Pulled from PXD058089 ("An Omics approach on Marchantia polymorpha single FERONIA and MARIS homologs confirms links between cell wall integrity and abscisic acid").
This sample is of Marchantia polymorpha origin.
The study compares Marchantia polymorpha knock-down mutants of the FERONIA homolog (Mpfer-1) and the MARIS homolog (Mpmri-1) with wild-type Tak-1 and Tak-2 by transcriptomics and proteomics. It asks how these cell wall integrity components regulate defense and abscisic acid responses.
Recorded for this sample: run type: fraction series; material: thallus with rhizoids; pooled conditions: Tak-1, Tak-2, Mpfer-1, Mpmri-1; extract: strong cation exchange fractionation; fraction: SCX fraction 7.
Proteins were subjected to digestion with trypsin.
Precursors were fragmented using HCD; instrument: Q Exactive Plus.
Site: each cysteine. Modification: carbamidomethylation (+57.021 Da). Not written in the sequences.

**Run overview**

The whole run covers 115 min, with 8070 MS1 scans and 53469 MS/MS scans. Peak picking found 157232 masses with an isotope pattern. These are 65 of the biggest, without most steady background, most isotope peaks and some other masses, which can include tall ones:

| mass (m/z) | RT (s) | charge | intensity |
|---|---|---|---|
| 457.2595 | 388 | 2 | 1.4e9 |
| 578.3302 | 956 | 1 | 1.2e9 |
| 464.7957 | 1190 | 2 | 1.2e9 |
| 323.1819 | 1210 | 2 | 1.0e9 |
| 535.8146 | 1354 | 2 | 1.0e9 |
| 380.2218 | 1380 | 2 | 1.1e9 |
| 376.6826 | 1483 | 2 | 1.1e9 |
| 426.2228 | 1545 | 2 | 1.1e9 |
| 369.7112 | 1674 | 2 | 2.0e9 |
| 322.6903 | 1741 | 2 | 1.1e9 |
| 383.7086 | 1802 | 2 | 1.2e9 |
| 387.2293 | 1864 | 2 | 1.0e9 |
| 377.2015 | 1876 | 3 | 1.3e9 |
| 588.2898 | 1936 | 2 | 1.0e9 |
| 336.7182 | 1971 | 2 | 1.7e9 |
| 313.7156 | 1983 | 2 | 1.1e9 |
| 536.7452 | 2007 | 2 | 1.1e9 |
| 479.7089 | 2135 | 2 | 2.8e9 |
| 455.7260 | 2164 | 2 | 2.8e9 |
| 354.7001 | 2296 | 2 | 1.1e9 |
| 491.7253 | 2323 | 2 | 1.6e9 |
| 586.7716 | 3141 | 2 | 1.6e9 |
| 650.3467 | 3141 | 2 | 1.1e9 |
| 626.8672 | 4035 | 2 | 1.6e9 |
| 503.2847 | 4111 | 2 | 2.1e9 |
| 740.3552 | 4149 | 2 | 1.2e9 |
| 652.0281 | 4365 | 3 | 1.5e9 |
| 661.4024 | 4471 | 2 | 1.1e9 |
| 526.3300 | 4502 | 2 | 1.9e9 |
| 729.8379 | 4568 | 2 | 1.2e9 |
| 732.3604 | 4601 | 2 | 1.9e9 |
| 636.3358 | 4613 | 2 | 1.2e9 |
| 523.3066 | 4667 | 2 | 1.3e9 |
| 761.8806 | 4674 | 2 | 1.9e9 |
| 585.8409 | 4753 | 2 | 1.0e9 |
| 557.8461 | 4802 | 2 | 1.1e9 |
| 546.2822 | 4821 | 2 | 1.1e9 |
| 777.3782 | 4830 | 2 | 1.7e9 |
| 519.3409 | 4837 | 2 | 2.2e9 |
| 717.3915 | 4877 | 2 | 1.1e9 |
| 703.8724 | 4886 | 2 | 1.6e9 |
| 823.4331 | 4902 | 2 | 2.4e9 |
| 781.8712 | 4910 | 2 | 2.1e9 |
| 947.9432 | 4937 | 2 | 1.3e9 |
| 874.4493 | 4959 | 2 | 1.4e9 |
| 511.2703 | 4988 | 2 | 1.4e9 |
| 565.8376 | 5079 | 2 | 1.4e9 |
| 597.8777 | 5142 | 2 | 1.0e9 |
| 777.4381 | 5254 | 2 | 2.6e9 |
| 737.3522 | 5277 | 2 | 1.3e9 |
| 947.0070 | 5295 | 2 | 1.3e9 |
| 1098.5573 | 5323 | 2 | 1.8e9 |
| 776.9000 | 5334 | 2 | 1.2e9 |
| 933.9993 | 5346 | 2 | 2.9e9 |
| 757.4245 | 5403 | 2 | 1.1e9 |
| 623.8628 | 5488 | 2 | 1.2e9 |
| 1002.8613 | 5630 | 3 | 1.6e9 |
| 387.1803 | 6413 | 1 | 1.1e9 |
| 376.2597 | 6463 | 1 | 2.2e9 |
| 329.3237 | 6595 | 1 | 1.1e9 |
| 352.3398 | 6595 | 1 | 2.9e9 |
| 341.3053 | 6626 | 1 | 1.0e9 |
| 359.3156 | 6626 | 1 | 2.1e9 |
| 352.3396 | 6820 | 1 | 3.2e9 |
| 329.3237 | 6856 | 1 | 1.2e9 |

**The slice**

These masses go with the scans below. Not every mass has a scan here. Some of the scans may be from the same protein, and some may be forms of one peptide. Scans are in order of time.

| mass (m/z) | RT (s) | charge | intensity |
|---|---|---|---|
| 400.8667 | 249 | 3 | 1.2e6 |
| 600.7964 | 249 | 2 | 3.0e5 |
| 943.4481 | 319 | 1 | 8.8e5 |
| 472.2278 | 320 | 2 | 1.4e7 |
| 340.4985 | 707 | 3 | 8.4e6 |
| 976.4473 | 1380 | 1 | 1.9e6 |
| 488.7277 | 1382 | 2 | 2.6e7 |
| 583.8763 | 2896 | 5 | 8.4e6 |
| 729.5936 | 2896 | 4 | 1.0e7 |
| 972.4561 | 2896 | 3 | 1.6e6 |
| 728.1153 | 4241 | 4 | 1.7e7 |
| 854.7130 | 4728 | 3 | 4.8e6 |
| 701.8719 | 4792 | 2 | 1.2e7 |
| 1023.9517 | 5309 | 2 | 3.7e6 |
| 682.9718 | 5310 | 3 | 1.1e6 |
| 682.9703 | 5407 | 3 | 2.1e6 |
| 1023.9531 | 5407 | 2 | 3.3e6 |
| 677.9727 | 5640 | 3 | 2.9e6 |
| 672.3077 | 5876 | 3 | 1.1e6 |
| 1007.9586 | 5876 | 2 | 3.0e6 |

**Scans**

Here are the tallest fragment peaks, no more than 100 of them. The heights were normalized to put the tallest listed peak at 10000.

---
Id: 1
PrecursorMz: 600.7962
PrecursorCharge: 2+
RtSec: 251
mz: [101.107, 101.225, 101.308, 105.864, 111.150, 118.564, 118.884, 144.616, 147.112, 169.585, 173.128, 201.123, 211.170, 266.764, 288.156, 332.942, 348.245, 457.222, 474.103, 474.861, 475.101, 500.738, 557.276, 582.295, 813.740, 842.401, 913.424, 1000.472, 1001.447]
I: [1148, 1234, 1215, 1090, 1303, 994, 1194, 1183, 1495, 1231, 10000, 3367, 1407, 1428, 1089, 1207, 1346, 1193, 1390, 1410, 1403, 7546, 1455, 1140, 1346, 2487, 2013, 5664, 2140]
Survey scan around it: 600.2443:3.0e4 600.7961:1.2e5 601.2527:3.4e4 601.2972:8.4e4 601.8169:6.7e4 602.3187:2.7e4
Peak identities:
- y_1, 147.112
- y_7, 842.401
- y_8^2+, 457.222
- y_9, 1000.472
- y_9^2+, 500.738
- y_10^2+, 557.276
- b_2, 201.123
- b_3, 288.156
- a_2, 173.128
- imm K, 101.107
Best match: SLSAGDEHKEK 0.99

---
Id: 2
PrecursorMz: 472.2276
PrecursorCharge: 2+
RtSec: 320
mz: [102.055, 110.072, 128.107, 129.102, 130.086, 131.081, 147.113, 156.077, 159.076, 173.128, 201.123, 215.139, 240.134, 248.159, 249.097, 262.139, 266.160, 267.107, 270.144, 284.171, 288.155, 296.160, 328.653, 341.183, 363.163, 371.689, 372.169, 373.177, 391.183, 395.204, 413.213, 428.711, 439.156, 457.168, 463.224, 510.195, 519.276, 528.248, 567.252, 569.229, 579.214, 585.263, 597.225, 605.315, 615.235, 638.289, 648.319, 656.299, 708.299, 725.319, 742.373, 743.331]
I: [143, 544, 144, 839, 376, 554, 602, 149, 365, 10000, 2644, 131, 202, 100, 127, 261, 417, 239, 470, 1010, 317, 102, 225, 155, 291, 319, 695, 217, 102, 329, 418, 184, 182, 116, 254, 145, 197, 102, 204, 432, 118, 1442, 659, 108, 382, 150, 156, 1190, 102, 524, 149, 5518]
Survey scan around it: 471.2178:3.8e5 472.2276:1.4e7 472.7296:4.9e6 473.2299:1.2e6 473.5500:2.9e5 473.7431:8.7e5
Against scan 1, the neutral mass is about 257.14 Da lighter. Recurring here: scan 1's b_2, b_3 and y_1. Shifted by that mass, divided by the ion's charge: that scan's y_7 to 585.263 (y_5 here), y_8^2+ to 328.653 (y_6^2+ here), y_9 to 743.331 (y_7 here), y_9^2+ to 372.169 (y_7^2+ here), y_10^2+ to 428.711 (y_8^2+ here).
Peak identities:
- y_1, 147.113
- y_2, 284.171
- y_3, 413.213
- y_5, 585.263
- y_6, 656.299
- y_6^2+, 328.653
- y_7, 743.331
- y_7^2+, 372.169
- y_8^2+, 428.711
- b_2, 201.123
- b_3, 288.155
- y_1-18, 129.102
- y_1-17, 130.086
- y_2-18, 266.160
- y_3-18, 395.204
- y_5-18, 567.252
- y_6-18, 638.289
- y_7-18, 725.319
- y_7-18^2+, 363.163
- b_3-18, 270.144
- b_4-18, 341.183
- a_2, 173.128
- precursor-18^2+, 463.224
- SA-28 internal, 131.081
- SA internal, 159.076
- EH-18 internal, 249.097
- EH internal, 267.107
- GDEH internal, 439.156
- imm E, 102.055
- imm H, 110.072
Best match: SLSAGDEHK 0.99

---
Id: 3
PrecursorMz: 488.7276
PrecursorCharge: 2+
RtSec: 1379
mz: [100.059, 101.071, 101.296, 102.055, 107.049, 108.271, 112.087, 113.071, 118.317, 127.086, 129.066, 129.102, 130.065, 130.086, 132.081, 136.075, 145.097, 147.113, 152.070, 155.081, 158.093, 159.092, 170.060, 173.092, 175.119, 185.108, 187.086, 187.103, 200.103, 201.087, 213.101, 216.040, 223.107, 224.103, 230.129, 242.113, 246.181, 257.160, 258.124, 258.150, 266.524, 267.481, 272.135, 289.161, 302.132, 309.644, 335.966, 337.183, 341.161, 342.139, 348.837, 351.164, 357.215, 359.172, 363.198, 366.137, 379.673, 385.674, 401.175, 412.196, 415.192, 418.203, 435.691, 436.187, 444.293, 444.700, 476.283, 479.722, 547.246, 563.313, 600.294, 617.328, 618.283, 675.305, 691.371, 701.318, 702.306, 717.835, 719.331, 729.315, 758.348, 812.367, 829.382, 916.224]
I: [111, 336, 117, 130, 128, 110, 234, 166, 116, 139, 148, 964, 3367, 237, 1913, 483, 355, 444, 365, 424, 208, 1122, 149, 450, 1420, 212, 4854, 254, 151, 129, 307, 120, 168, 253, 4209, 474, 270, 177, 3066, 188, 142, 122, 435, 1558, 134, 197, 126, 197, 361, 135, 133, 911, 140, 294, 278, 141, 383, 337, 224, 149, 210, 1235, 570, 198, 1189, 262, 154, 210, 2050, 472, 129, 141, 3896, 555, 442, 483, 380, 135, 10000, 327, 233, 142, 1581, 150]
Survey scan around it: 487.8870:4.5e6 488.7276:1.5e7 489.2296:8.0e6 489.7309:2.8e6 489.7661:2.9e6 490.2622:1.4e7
Peak identities:
- y_1, 175.119
- y_2, 289.161
- y_3, 418.203
- y_4, 547.246
- y_5, 618.283
- y_5^2+, 309.644
- y_6, 719.331
- b_2, 258.124
- b_3, 359.172
- y_1-17, 158.093
- y_2-17, 272.135
- y_3-17, 401.175
- y_6-18, 701.318
- y_6-17, 702.306
- y_6-18^2+, 351.164
- y_7-17^2+, 444.700
- b_3-18, 341.161
- b_4-18, 412.196
- a_2, 230.129
- precursor-18^2+, 479.722
- TA-28 internal, 145.097
- TA-18 internal, 155.081
- TA internal, 173.092
- AE internal, 201.087
- TAE internal, 302.132
- imm E, 102.055
- imm R-17, 112.087
- imm W, 159.092
Best match: AWTAEENR 0.99

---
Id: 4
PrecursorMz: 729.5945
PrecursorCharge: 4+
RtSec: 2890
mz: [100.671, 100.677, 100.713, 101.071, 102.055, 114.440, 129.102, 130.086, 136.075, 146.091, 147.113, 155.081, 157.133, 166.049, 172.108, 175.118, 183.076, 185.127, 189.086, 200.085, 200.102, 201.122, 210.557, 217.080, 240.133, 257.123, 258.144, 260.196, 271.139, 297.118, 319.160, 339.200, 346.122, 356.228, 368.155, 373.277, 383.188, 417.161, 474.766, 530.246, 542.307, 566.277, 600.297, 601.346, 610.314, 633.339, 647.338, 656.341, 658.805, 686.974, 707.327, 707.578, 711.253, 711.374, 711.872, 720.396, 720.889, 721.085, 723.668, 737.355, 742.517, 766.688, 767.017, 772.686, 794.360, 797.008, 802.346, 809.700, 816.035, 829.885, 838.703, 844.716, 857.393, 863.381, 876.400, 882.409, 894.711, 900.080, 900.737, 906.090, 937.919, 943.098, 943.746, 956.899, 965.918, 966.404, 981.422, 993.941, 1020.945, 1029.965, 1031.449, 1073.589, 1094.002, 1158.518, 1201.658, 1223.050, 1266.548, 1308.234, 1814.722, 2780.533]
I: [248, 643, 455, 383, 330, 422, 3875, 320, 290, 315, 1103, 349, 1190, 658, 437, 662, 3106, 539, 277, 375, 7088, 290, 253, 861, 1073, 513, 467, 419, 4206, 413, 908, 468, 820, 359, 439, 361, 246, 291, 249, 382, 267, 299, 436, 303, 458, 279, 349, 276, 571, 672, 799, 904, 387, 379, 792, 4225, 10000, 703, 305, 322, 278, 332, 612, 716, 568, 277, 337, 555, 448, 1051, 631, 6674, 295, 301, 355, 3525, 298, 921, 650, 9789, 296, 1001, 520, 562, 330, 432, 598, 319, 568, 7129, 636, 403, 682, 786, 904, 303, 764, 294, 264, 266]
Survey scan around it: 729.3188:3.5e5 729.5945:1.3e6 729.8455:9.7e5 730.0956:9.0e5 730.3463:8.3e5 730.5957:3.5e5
Peak identities:
- y_1, 147.113
- y_3, 319.160
- y_5, 610.314
- y_8, 1031.449
- y_10^2+, 658.805
- y_13^2+, 794.360
- y_14^2+, 829.885
- y_16^2+, 937.919
- y_17^2+, 981.422
- y_18^2+, 1029.965
- y_18^3+, 686.974
- y_19^2+, 1094.002
- y_20^2+, 1158.518
- y_20^3+, 772.686
- y_21^2+, 1223.050
- y_22^2+, 1266.548
- y_22^3+, 844.716
- y_23^3+, 882.409
- y_24^3+, 906.090
- b_2, 200.102
- b_3, 271.139
- b_6, 600.297
- y_1-18, 129.102
- y_1-17, 130.086
- y_11-18^2+, 707.327
- y_18-18^2+, 1020.945
- b_2-17, 183.076
- a_2, 172.108
- AI-28 internal, 157.133
- AI internal, 185.127
- SE-28 internal, 189.086
- IS internal, 201.122
- SE internal, 217.080
- EK-18 internal, 240.133
- EK internal, 258.144
- SEE internal, 346.122
- imm Q, 101.071
- imm E, 102.055
- imm Y, 136.075
Best match: AQAISEEKPSSEAGVDREYEEYKGDK 0.99

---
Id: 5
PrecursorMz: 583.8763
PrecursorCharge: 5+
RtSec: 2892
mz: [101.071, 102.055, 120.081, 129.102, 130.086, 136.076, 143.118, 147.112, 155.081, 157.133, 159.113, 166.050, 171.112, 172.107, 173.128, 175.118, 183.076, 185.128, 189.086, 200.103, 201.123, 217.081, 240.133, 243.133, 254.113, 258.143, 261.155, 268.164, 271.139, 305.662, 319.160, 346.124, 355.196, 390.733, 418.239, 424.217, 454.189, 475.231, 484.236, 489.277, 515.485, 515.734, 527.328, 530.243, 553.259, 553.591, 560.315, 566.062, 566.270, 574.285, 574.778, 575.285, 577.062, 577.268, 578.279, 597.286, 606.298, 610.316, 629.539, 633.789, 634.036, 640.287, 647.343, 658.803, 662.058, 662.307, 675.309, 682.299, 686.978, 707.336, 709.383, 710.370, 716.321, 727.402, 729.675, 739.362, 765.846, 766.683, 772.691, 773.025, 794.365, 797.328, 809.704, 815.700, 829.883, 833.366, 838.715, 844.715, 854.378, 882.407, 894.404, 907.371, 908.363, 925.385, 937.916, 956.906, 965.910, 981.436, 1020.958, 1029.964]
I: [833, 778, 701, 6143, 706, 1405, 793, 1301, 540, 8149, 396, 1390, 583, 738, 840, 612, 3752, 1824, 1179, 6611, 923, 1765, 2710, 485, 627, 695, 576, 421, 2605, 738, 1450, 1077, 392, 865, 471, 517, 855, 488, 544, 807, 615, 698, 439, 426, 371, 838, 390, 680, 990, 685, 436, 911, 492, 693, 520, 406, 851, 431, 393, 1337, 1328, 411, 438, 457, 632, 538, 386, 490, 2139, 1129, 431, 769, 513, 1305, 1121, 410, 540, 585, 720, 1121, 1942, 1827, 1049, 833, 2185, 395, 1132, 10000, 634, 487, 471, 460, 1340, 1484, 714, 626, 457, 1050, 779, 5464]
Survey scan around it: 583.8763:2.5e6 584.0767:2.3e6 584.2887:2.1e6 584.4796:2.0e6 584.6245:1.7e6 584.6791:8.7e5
The same neutral mass as scan 4, in a different charge state and at about the same time. Recurring here: that scan's y_14^2+, y_16^2+, y_17^2+, y_18^2+, y_18^3+, y_20^3+, y_22^3+ and y_23^3+.
Peak identities:
- y_1, 147.112
- y_3, 319.160
- y_5, 610.316
- y_5^2+, 305.662
- y_6, 739.362
- y_10^2+, 658.803
- y_11^2+, 716.321
- y_13^2+, 794.365
- y_14^2+, 829.883
- y_14^3+, 553.591
- y_15^2+, 894.404
- y_16^2+, 937.916
- y_17^2+, 981.436
- y_18^2+, 1029.964
- y_18^3+, 686.978
- y_19^3+, 729.675
- y_20^3+, 772.691
- y_21^3+, 815.700
- y_22^3+, 844.715
- y_23^3+, 882.407
- b_2, 200.103
- b_3, 271.139
- y_1-18, 129.102
- y_1-17, 130.086
- y_18-18^2+, 1020.958
- b_2-17, 183.076
- b_3-17, 254.113
- a_2, 172.107
- AI-28 internal, 157.133
- IS-28 internal, 173.128
- AI internal, 185.128
- SE-28 internal, 189.086
- IS internal, 201.123
- SE internal, 217.081
- EK-18 internal, 240.133
- EK internal, 258.143
- SEE internal, 346.124
- EKP internal, 355.196
- EEKP internal, 484.236
- imm Q, 101.071
- imm E, 102.055
- imm Y, 136.076
- y_20^3+ M+1, 773.025
Best match: AQAISEEKPSSEAGVDREYEEYKGDK 0.99
Probably co-isolated: QLKEDLVQDEEYNK, charge 3, m/z 584.29; its peaks: y_2 261.155, y_3 424.217, y_4 553.259, y_5 682.299, y_6 797.328, y_7 925.385

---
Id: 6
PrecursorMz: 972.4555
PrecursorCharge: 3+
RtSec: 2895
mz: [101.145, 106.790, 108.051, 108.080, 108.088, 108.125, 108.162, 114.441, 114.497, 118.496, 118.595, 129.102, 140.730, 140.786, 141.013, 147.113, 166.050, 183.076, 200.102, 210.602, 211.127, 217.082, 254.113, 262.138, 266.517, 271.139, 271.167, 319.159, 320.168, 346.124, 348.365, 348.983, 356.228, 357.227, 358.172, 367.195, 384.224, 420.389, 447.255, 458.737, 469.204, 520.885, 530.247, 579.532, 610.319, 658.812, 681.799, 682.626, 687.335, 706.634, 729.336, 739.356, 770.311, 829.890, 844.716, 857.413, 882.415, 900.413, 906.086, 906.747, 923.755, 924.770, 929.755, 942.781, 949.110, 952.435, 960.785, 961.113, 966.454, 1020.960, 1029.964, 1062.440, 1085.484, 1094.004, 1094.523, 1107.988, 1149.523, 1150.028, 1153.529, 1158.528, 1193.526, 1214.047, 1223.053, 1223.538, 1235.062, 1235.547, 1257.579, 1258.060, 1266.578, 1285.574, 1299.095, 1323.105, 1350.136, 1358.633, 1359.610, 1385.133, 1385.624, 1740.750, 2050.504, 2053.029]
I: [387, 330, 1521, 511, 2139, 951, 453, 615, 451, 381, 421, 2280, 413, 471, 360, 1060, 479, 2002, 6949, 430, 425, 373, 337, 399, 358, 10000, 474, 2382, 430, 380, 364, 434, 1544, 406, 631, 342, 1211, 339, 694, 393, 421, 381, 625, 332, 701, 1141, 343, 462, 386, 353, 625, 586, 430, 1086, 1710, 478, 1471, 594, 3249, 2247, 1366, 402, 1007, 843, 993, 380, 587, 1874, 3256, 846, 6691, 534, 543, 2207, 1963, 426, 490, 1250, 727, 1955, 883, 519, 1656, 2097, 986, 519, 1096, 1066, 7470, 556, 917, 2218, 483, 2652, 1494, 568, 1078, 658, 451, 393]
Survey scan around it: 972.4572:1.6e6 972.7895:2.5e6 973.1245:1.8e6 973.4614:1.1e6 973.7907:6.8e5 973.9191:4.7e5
The same neutral mass as scan 5, in a different charge state and at about the same time. Recurring here: scan 5's y_1, y_3, y_5, y_6, y_10^2+, y_14^2+, y_18^2+ and y_23^3+.
Peak identities:
- y_1, 147.113
- y_2, 262.138
- y_3, 319.159
- y_4, 447.255
- y_5, 610.319
- y_6, 739.356
- y_10^2+, 658.812
- y_14^2+, 829.890
- y_18^2+, 1029.964
- y_19^2+, 1094.004
- y_20^2+, 1158.528
- y_21^2+, 1223.053
- y_22^2+, 1266.578
- y_23^2+, 1323.105
- y_23^3+, 882.415
- y_24^2+, 1358.633
- y_24^3+, 906.086
- b_2, 200.102
- b_3, 271.139
- b_4, 384.224
- b_7, 729.336
- b_12, 1257.579
- b_21^2+, 1153.529
- b_22^2+, 1235.062
- b_23^2+, 1299.095
- b_25^2+, 1385.133
- y_1-18, 129.102
- y_18-18^2+, 1020.960
- y_19-17^2+, 1085.484
- y_20-18^2+, 1149.523
- y_20-17^2+, 1150.028
- y_21-18^2+, 1214.047
- y_22-17^2+, 1258.060
- y_24-17^2+, 1350.136
- b_2-17, 183.076
- b_3-17, 254.113
- b_4-17, 367.195
- a_4, 356.228
- precursor-18^3+, 966.454
- SE internal, 217.082
- SEE internal, 346.124
- b_25^2+ M+1, 1385.624
Best match: AQAISEEKPSSEAGVDREYEEYKGDK 0.99

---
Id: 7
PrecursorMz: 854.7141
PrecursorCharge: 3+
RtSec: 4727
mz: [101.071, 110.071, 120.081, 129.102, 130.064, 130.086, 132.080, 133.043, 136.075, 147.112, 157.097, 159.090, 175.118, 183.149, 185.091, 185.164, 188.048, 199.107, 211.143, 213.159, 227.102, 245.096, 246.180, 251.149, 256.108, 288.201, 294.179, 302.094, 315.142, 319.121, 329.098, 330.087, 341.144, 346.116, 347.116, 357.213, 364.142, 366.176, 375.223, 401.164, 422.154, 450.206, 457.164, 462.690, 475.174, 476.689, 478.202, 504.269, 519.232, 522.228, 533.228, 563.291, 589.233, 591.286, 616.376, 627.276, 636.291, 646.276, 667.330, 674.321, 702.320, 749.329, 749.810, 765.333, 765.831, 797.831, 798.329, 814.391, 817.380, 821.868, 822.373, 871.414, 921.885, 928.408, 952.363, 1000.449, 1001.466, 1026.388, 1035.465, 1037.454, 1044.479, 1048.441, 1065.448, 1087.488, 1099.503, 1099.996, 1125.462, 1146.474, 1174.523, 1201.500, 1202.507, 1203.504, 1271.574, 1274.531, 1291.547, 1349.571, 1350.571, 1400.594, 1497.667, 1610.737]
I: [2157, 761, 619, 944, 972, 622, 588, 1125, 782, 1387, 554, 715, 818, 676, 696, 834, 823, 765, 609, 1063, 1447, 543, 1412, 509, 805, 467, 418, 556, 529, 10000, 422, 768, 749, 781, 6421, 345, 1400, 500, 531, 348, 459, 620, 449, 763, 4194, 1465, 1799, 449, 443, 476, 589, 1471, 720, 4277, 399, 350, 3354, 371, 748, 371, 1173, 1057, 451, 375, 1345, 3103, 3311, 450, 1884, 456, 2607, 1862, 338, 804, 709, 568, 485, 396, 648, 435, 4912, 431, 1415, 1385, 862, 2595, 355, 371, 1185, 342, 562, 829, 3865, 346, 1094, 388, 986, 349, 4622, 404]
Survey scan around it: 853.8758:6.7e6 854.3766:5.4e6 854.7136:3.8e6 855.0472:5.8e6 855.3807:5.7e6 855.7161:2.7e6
Peak identities:
- y_1, 147.112
- y_2, 246.180
- y_3, 375.223
- y_4, 504.269
- y_5, 667.330
- y_6, 814.391
- y_7, 871.414
- y_8, 1000.449
- y_9, 1087.488
- y_10, 1174.523
- y_11, 1271.574
- y_11^2+, 636.291
- y_13, 1497.667
- y_13^2+, 749.329
- y_14, 1610.737
- y_18^2+, 1044.479
- b_2, 347.116
- b_3, 475.174
- b_7, 952.363
- b_7^2+, 476.689
- b_8, 1065.448
- b_8^2+, 533.228
- b_10, 1291.547
- b_10^2+, 646.276
- y_1-18, 129.102
- y_1-17, 130.086
- y_3-18, 357.213
- y_18-18^2+, 1035.465
- y_19-18^2+, 1099.503
- y_19-17^2+, 1099.996
- b_3-18, 457.164
- b_10-17, 1274.531
- a_1, 133.043
- a_2, 319.121
- a_8, 1037.454
- PS-28 internal, 157.097
- LP-28 internal, 183.149
- PS internal, 185.091
- PE-28 internal, 199.107
- LP internal, 211.143
- PE internal, 227.102
- HL internal, 251.149
- WQ internal, 315.142
- PQD internal, 341.144
- DHL internal, 366.176
- EPSS internal, 401.164
- YEE internal, 422.154
- PQDH internal, 478.202
- PQDHL internal, 591.286
- imm Q, 101.071
- imm H, 110.071
- imm F, 120.081
- imm Y, 136.075
- imm W, 159.090
Best match: CWQPQDHLPEPSSEGFYEEVK 0.99

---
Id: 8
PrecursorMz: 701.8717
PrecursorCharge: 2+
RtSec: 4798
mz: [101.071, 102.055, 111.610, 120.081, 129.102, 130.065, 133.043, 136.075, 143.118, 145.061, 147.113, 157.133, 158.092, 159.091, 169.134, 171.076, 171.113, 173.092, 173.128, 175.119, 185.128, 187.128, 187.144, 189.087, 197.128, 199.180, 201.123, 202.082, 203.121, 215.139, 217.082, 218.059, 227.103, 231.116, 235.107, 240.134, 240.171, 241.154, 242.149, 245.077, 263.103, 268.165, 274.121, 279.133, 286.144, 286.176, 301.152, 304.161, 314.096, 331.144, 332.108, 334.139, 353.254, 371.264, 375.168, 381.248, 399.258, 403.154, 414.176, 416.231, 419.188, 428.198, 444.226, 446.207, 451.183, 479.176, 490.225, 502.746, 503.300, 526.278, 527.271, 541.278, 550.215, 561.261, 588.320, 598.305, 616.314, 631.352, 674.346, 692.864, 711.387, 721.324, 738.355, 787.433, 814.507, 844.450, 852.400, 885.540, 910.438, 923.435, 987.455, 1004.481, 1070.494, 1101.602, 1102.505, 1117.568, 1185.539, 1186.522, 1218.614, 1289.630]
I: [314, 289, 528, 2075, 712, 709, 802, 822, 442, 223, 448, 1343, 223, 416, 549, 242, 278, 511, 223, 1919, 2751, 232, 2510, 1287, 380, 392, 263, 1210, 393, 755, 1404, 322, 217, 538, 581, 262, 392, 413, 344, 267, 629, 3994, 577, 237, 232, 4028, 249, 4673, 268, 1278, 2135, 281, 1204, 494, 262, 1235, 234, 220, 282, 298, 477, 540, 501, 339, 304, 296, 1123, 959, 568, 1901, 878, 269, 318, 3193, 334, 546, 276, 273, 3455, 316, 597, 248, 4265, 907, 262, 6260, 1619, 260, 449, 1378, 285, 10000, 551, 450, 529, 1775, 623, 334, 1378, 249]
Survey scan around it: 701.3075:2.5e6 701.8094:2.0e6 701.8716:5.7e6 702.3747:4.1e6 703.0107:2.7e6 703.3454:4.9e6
Peak identities:
- y_1, 175.119
- y_2, 304.161
- y_3, 419.188
- y_4, 490.225
- y_5, 561.261
- y_6, 674.346
- y_7, 787.433
- y_8, 844.450
- y_9, 1004.481
- y_9^2+, 502.746
- y_10, 1117.568
- y_11, 1218.614
- b_2, 185.128
- b_3, 286.176
- b_4, 399.258
- b_6, 616.314
- y_1-17, 158.092
- y_9-17, 987.455
- b_3-18, 268.165
- b_4-18, 381.248
- b_5-18, 541.278
- b_6-18, 598.305
- b_7-18, 711.387
- a_2, 157.133
- a_4, 371.264
- a_6, 588.320
- precursor-18^2+, 692.864
- GL-28 internal, 143.118
- GL internal, 171.113
- AT internal, 173.092
- TI-28 internal, 187.144
- TI-18 internal, 197.128
- TI internal, 215.139
- DE-28 internal, 217.082
- CG internal, 218.059
- DE internal, 245.077
- IC internal, 274.121
- ICG internal, 331.144
- TIC internal, 375.168
- ICGL internal, 444.226
- ATIC internal, 446.207
- imm E, 102.055
- imm C(cam), 133.043
Best match: LATICGLIAADER 0.99

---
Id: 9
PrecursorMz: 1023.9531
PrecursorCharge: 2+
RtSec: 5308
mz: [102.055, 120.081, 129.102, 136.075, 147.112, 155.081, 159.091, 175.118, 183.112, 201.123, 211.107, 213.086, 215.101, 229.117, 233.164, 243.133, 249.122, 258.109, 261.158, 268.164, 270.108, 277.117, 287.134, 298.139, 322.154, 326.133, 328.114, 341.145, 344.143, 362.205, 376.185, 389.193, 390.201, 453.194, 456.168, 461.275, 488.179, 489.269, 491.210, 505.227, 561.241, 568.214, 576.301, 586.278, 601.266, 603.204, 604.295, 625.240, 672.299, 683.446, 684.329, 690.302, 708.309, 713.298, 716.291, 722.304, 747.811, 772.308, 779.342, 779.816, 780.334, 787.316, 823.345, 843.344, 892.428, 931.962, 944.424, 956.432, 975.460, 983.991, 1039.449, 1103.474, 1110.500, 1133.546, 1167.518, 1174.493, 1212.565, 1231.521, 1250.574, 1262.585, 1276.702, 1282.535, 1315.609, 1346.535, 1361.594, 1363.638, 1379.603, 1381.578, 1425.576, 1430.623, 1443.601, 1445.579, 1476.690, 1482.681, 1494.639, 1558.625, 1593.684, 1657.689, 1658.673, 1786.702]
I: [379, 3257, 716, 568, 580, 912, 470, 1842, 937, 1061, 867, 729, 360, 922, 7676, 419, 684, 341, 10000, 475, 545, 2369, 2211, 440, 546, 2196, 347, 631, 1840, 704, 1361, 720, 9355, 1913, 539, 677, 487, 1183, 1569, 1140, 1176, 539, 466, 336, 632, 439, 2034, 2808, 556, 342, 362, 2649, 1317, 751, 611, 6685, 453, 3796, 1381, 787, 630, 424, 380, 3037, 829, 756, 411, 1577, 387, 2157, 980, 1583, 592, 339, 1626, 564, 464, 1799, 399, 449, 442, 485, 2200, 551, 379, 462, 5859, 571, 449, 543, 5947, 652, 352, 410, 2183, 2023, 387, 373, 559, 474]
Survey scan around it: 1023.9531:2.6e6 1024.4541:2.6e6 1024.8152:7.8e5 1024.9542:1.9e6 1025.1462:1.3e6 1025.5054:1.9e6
Peak identities:
- y_1, 175.118
- y_2, 322.154
- y_3, 453.194
- y_4, 568.214
- y_5, 625.240
- y_6, 772.308
- y_7, 843.344
- y_8, 956.432
- y_10, 1174.493
- y_11, 1231.521
- y_12, 1346.535
- y_13, 1443.601
- y_13^2+, 722.304
- y_14, 1558.625
- y_14^2+, 779.816
- y_15, 1657.689
- b_2, 261.158
- b_3, 390.201
- b_4, 489.269
- b_5, 604.295
- b_9, 944.424
- y_3-64, 389.193
- y_5-64, 561.241
- y_6-64, 708.309
- y_7-64, 779.342
- y_8-64, 892.428
- y_10-64, 1110.500
- y_11-64, 1167.518
- y_13-64, 1379.603
- y_13-64^2+, 690.302
- y_13-18^2+, 713.298
- a_2, 233.164
- a_3, 362.205
- a_4, 461.275
- a_5, 576.301
- EV-28 internal, 201.123
- EV-18 internal, 211.107
- DP internal, 213.086
- VD internal, 215.101
- EV internal, 229.117
- FE-28 internal, 249.122
- PDG internal, 270.108
- FE internal, 277.117
- EVD-18 internal, 326.133
- DPD internal, 328.114
- PDGA internal, 341.145
- EVD internal, 344.143
- FEV internal, 376.185
- PDGAM(+15.99) internal, 488.179
- FEVD internal, 491.210
- PDGAM(+15.99)L internal, 601.266
- imm E, 102.055
- imm F, 120.081
Best match: LFEVDPDGAM(+15.99)LAFGDMM(+15.99)R 0.90 / LFEVDPDGAM(+15.99)LAFGDM(+15.99)MR 0.05
Positional isomers that this scan does not fully resolve.

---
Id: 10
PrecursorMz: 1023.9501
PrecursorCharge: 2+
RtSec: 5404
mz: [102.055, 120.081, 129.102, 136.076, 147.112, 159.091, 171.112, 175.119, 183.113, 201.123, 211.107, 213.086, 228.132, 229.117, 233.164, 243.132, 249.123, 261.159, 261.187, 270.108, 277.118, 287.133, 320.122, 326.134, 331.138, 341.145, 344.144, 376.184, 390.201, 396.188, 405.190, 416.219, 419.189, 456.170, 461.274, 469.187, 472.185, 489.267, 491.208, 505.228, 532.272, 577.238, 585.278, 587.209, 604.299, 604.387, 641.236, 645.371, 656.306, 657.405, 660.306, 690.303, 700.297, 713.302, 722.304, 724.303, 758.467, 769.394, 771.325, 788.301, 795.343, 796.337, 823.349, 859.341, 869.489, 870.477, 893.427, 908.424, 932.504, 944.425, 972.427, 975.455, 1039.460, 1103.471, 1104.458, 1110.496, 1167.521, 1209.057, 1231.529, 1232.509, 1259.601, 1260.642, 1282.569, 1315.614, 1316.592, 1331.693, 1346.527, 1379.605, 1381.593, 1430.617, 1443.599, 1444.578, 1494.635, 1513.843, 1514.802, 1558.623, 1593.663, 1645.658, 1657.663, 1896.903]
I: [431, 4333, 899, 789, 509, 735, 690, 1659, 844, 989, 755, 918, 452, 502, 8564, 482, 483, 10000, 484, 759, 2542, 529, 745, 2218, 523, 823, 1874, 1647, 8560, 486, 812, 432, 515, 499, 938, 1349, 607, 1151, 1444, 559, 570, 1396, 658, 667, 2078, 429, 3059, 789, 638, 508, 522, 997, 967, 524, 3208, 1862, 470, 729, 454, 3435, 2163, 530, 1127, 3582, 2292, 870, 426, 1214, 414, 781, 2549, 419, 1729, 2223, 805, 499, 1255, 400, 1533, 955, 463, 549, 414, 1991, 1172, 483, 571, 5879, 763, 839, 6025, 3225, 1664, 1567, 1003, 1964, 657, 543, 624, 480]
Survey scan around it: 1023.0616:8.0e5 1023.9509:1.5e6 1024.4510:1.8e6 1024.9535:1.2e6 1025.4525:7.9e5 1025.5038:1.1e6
Same precursor as scan 9, but 2 min later. A modification may sit on another residue here, which would move the fragments between the two sites. Recurring here: scan 9's b_5, b_9, y_1, y_11, y_12, y_13, y_13^2+ and y_14.
Peak identities:
- y_1, 175.119
- y_3, 469.187
- y_5, 641.236
- y_6, 788.301
- y_7, 859.341
- y_8, 972.427
- y_9, 1103.471
- y_11, 1231.529
- y_12, 1346.527
- y_13, 1443.599
- y_13^2+, 722.304
- y_14, 1558.623
- b_2, 261.159
- b_3, 390.201
- b_4, 489.267
- b_5, 604.299
- b_9, 944.425
- b_12, 1259.601
- y_3-64, 405.190
- y_5-64, 577.238
- y_6-64, 724.303
- y_7-64, 795.343
- y_8-64, 908.424
- y_9-64, 1039.460
- y_10-64, 1110.496
- y_11-64, 1167.521
- y_13-64, 1379.605
- y_13-64^2+, 690.303
- y_13-18^2+, 713.302
- y_14-64, 1494.635
- a_2, 233.164
- a_4, 461.274
- EV-28 internal, 201.123
- EV-18 internal, 211.107
- DP internal, 213.086
- EV internal, 229.117
- FE-28 internal, 249.123
- PDG internal, 270.108
- FE internal, 277.118
- FGD internal, 320.122
- EVD-18 internal, 326.134
- PDGA internal, 341.145
- EVD internal, 344.144
- FEV internal, 376.184
- PDGAM internal, 472.185
- imm E, 102.055
- imm F, 120.081
Best match: LFEVDPDGAMLAFGDM(+15.99)M(+15.99)R 0.99

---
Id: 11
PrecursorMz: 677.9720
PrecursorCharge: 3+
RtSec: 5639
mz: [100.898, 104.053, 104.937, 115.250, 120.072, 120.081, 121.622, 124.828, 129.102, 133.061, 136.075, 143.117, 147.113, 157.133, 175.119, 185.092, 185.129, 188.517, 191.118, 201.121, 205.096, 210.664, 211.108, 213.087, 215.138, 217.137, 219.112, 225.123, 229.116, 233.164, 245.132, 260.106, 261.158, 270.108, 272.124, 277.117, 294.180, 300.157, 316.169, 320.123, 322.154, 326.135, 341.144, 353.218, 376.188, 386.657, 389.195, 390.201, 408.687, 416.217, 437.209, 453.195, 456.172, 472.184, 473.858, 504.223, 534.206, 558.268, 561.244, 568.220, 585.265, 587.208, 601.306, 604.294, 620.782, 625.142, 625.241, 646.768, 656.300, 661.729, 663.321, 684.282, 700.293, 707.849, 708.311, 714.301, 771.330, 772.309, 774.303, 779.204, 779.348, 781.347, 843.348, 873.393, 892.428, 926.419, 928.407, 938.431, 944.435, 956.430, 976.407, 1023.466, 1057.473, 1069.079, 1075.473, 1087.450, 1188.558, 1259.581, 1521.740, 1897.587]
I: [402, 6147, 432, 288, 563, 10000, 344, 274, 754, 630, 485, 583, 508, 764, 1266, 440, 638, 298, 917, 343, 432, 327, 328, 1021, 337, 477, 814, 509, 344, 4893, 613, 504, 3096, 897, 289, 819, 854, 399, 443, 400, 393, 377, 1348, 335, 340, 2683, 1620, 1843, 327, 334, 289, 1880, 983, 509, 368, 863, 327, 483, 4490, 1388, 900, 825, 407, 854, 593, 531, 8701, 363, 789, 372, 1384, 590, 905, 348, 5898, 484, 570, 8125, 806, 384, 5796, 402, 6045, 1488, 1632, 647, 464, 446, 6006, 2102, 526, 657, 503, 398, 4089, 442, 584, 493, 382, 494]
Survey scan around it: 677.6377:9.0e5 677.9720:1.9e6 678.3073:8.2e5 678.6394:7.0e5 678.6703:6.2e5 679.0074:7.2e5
Peak identities:
- y_1, 175.119
- y_2, 322.154
- y_3, 453.195
- y_4, 568.220
- y_5, 625.241
- y_6, 772.309
- y_6^2+, 386.657
- y_7, 843.348
- y_8, 956.430
- y_13^2+, 714.301
- b_2, 261.158
- b_3, 390.201
- b_5, 604.294
- b_8, 873.393
- b_9, 944.435
- b_10, 1075.473
- b_11, 1188.558
- y_3-64, 389.195
- y_4-64, 504.223
- y_5-64, 561.244
- y_6-64, 708.311
- y_7-64, 779.348
- y_8-64, 892.428
- y_9-64, 1023.466
- b_9-18, 926.419
- b_10-18, 1057.473
- a_2, 233.164
- precursor-64^3+, 656.300
- LA-28 internal, 157.133
- DP-28 internal, 185.092
- LA internal, 185.129
- AF-28 internal, 191.118
- EV-28 internal, 201.121
- FG internal, 205.096
- EV-18 internal, 211.108
- DP internal, 213.087
- ML-28 internal, 217.137
- AF internal, 219.112
- EV internal, 229.116
- ML internal, 245.132
- GAM internal, 260.106
- PDG internal, 270.108
- FE internal, 277.117
- AML internal, 316.169
- FGD internal, 320.123
- PDGA internal, 341.144
- FEV internal, 376.188
- PDGAM internal, 472.184
- PDGAML internal, 585.265
- imm M, 104.053
- imm F, 120.081
Best match: LFEVDPDGAMLAFGDMM(+15.99)R isolated at M+1 0.90 / LFEVDPDGAMLAFGDM(+15.99)MR isolated at M+1 0.05
Positional isomers that this scan does not fully resolve.

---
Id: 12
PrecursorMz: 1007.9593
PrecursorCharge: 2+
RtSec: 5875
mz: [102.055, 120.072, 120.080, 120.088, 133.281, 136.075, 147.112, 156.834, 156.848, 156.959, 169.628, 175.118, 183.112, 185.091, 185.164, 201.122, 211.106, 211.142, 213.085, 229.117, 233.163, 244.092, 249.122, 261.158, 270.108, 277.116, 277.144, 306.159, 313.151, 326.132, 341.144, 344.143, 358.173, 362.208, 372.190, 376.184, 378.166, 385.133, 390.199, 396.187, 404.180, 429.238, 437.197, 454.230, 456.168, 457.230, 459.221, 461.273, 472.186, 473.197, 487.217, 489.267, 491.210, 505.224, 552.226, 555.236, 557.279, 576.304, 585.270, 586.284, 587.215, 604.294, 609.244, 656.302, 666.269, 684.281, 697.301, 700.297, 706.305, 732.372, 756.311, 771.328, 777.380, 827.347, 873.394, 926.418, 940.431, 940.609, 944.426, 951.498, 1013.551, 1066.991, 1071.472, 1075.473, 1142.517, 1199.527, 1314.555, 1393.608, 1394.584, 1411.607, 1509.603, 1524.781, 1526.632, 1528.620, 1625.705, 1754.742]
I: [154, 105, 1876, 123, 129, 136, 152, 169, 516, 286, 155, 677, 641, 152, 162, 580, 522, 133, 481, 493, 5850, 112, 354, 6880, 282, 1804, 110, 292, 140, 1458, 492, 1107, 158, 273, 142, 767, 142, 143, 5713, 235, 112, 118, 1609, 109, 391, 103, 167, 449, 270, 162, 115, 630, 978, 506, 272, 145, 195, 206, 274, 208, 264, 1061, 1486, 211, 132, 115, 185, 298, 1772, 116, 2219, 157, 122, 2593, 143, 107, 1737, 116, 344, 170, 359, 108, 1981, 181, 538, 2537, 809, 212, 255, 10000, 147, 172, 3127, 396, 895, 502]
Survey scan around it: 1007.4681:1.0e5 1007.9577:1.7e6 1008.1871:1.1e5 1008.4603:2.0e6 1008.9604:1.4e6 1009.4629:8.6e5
Against scan 10, this peptide measures about 31.98 Da lighter. Shared peaks include that scan's b_2, b_3, b_4, b_5, b_9 and y_1. Moved by the same mass: that scan's y_3 to 437.197, y_5 to 609.244, y_6 to 756.311, y_7 to 827.347, y_8 to 940.431.
Peak identities:
- y_1, 175.118
- y_2, 306.159
- y_3, 437.197
- y_4, 552.226
- y_5, 609.244
- y_6, 756.311
- y_7, 827.347
- y_8, 940.431
- y_9, 1071.472
- y_10, 1142.517
- y_11, 1199.527
- y_12, 1314.555
- y_13, 1411.607
- y_13^2+, 706.305
- y_14, 1526.632
- y_15, 1625.705
- y_16, 1754.742
- b_2, 261.158
- b_3, 390.199
- b_4, 489.267
- b_5, 604.294
- b_8, 873.394
- b_9, 944.426
- b_10, 1075.473
- y_13-18, 1393.608
- y_13-17, 1394.584
- y_13-18^2+, 697.301
- y_14-17, 1509.603
- b_3-18, 372.190
- b_5-18, 586.284
- b_9-18, 926.418
- a_2, 233.163
- a_3, 362.208
- a_4, 461.273
- DP-28 internal, 185.091
- EV-28 internal, 201.122
- EV-18 internal, 211.106
- DP internal, 213.085
- EV internal, 229.117
- DGA internal, 244.092
- FE-28 internal, 249.122
- PDG internal, 270.108
- FE internal, 277.116
- EVD-18 internal, 326.132
- PDGA internal, 341.144
- EVD internal, 344.143
- FEV-18 internal, 358.173
- FEV internal, 376.184
- DPDG internal, 385.133
- PDGAM internal, 472.186
- FEVD internal, 491.210
- PDGAML internal, 585.270
- imm E, 102.055
- imm F, 120.080
Best match: LFEVDPDGAMLAFGDMMR 0.99

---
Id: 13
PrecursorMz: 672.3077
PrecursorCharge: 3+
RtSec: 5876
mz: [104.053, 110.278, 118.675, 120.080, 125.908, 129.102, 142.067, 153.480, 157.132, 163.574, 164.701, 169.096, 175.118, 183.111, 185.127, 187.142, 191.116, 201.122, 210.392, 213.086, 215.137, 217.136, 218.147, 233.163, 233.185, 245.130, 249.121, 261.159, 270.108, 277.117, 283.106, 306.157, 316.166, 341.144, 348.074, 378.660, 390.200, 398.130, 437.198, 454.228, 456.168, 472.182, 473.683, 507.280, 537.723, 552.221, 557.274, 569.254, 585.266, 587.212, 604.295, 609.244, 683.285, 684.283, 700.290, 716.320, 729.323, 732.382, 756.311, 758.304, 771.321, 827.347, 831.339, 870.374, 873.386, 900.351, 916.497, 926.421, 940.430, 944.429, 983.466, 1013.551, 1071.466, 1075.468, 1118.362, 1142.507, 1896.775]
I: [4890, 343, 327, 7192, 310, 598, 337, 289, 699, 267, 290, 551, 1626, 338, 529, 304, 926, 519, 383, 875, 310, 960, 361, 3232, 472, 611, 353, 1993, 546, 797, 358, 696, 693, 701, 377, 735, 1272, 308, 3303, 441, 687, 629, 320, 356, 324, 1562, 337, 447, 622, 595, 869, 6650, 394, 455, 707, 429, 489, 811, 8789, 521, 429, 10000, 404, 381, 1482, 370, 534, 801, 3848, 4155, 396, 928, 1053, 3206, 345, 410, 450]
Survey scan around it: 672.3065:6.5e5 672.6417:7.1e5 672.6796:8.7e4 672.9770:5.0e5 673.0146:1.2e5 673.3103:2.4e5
Same neutral mass as scan 12, in a different charge state and at about the same time. Shared peaks include scan 12's y_3, y_4, y_5, y_6, y_7, y_8, y_9 and y_10.
Peak identities:
- y_1, 175.118
- y_2, 306.157
- y_3, 437.198
- y_4, 552.221
- y_5, 609.244
- y_6, 756.311
- y_6^2+, 378.660
- y_7, 827.347
- y_8, 940.430
- y_9, 1071.466
- y_10, 1142.507
- b_2, 261.159
- b_3, 390.200
- b_5, 604.295
- b_8, 873.386
- b_9, 944.429
- b_10, 1075.468
- b_9-18, 926.421
- a_2, 233.163
- LA-28 internal, 157.132
- LA internal, 185.127
- DP internal, 213.086
- ML-28 internal, 217.136
- ML internal, 245.130
- FE-28 internal, 249.121
- PDG internal, 270.108
- FE internal, 277.117
- AML internal, 316.166
- PDGA internal, 341.144
- PDGAM internal, 472.182
- PDGAML internal, 585.266
- imm M, 104.053
- imm F, 120.080
Best match: LFEVDPDGAMLAFGDMMR 0.99

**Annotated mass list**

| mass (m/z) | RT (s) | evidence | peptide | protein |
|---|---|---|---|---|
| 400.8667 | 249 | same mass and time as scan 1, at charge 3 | SLSAGDEHKEK | Uncharacterized protein (A0A176WKC5) |
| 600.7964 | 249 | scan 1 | SLSAGDEHKEK | Uncharacterized protein (A0A176WKC5) |
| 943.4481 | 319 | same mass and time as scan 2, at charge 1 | SLSAGDEHK | Uncharacterized protein (A0A176WKC5) |
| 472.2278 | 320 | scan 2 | SLSAGDEHK | Uncharacterized protein (A0A176WKC5) |
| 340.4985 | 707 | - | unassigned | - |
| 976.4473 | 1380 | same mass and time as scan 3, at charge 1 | AWTAEENR | Acyl-[acyl-carrier-protein] desaturase (A0A176W9S2) |
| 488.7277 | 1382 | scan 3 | AWTAEENR | Acyl-[acyl-carrier-protein] desaturase (A0A176W9S2) |
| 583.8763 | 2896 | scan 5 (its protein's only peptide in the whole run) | AQAISEEKPSSEAGVDREYEEYKGDK | Light-regulated protein (A0A176W967) (rests on one peptide) |
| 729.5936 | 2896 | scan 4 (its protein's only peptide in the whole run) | AQAISEEKPSSEAGVDREYEEYKGDK | Light-regulated protein (A0A176W967) (rests on one peptide) |
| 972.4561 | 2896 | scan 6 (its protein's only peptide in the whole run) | AQAISEEKPSSEAGVDREYEEYKGDK | Light-regulated protein (A0A176W967) (rests on one peptide) |
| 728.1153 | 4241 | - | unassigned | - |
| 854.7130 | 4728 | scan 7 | CWQPQDHLPEPSSEGFYEEVK | Acyl-[acyl-carrier-protein] desaturase (A0A176W9S2) |
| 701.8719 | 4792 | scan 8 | LATICGLIAADER | Acyl-[acyl-carrier-protein] desaturase (A0A176W9S2) |
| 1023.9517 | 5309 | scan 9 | LFEVDPDGAM(+15.99)LAFGDMM(+15.99)R (site uncertain) | Acyl-[acyl-carrier-protein] desaturase (A0A176W9S2) |
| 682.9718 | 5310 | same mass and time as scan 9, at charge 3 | LFEVDPDGAM(+15.99)LAFGDMM(+15.99)R (site uncertain) | Acyl-[acyl-carrier-protein] desaturase (A0A176W9S2) |
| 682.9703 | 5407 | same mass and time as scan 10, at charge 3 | LFEVDPDGAMLAFGDM(+15.99)M(+15.99)R | Acyl-[acyl-carrier-protein] desaturase (A0A176W9S2) |
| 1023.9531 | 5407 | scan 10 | LFEVDPDGAMLAFGDM(+15.99)M(+15.99)R | Acyl-[acyl-carrier-protein] desaturase (A0A176W9S2) |
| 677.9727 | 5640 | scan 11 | LFEVDPDGAMLAFGDMM(+15.99)R isolated at M+1 (site uncertain) | Acyl-[acyl-carrier-protein] desaturase (A0A176W9S2) |
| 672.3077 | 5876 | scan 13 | LFEVDPDGAMLAFGDMMR | Acyl-[acyl-carrier-protein] desaturase (A0A176W9S2) |
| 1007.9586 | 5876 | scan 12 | LFEVDPDGAMLAFGDMMR | Acyl-[acyl-carrier-protein] desaturase (A0A176W9S2) |

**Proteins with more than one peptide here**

- Scans 1 and 2: 2 peptides of Uncharacterized protein (AXG93_786s1030, A0A176WKC5). These scans cover residues 48-58 of its 148 residues.
- Scans 3, 7, 8, 9, 10, 11, 12 and 13: 4 peptides of Acyl-[acyl-carrier-protein] desaturase (AXG93_4548s1100, A0A176W9S2). These scans cover residues 136-156, 213-220, 293-305 and 318-335 of its 502 residues.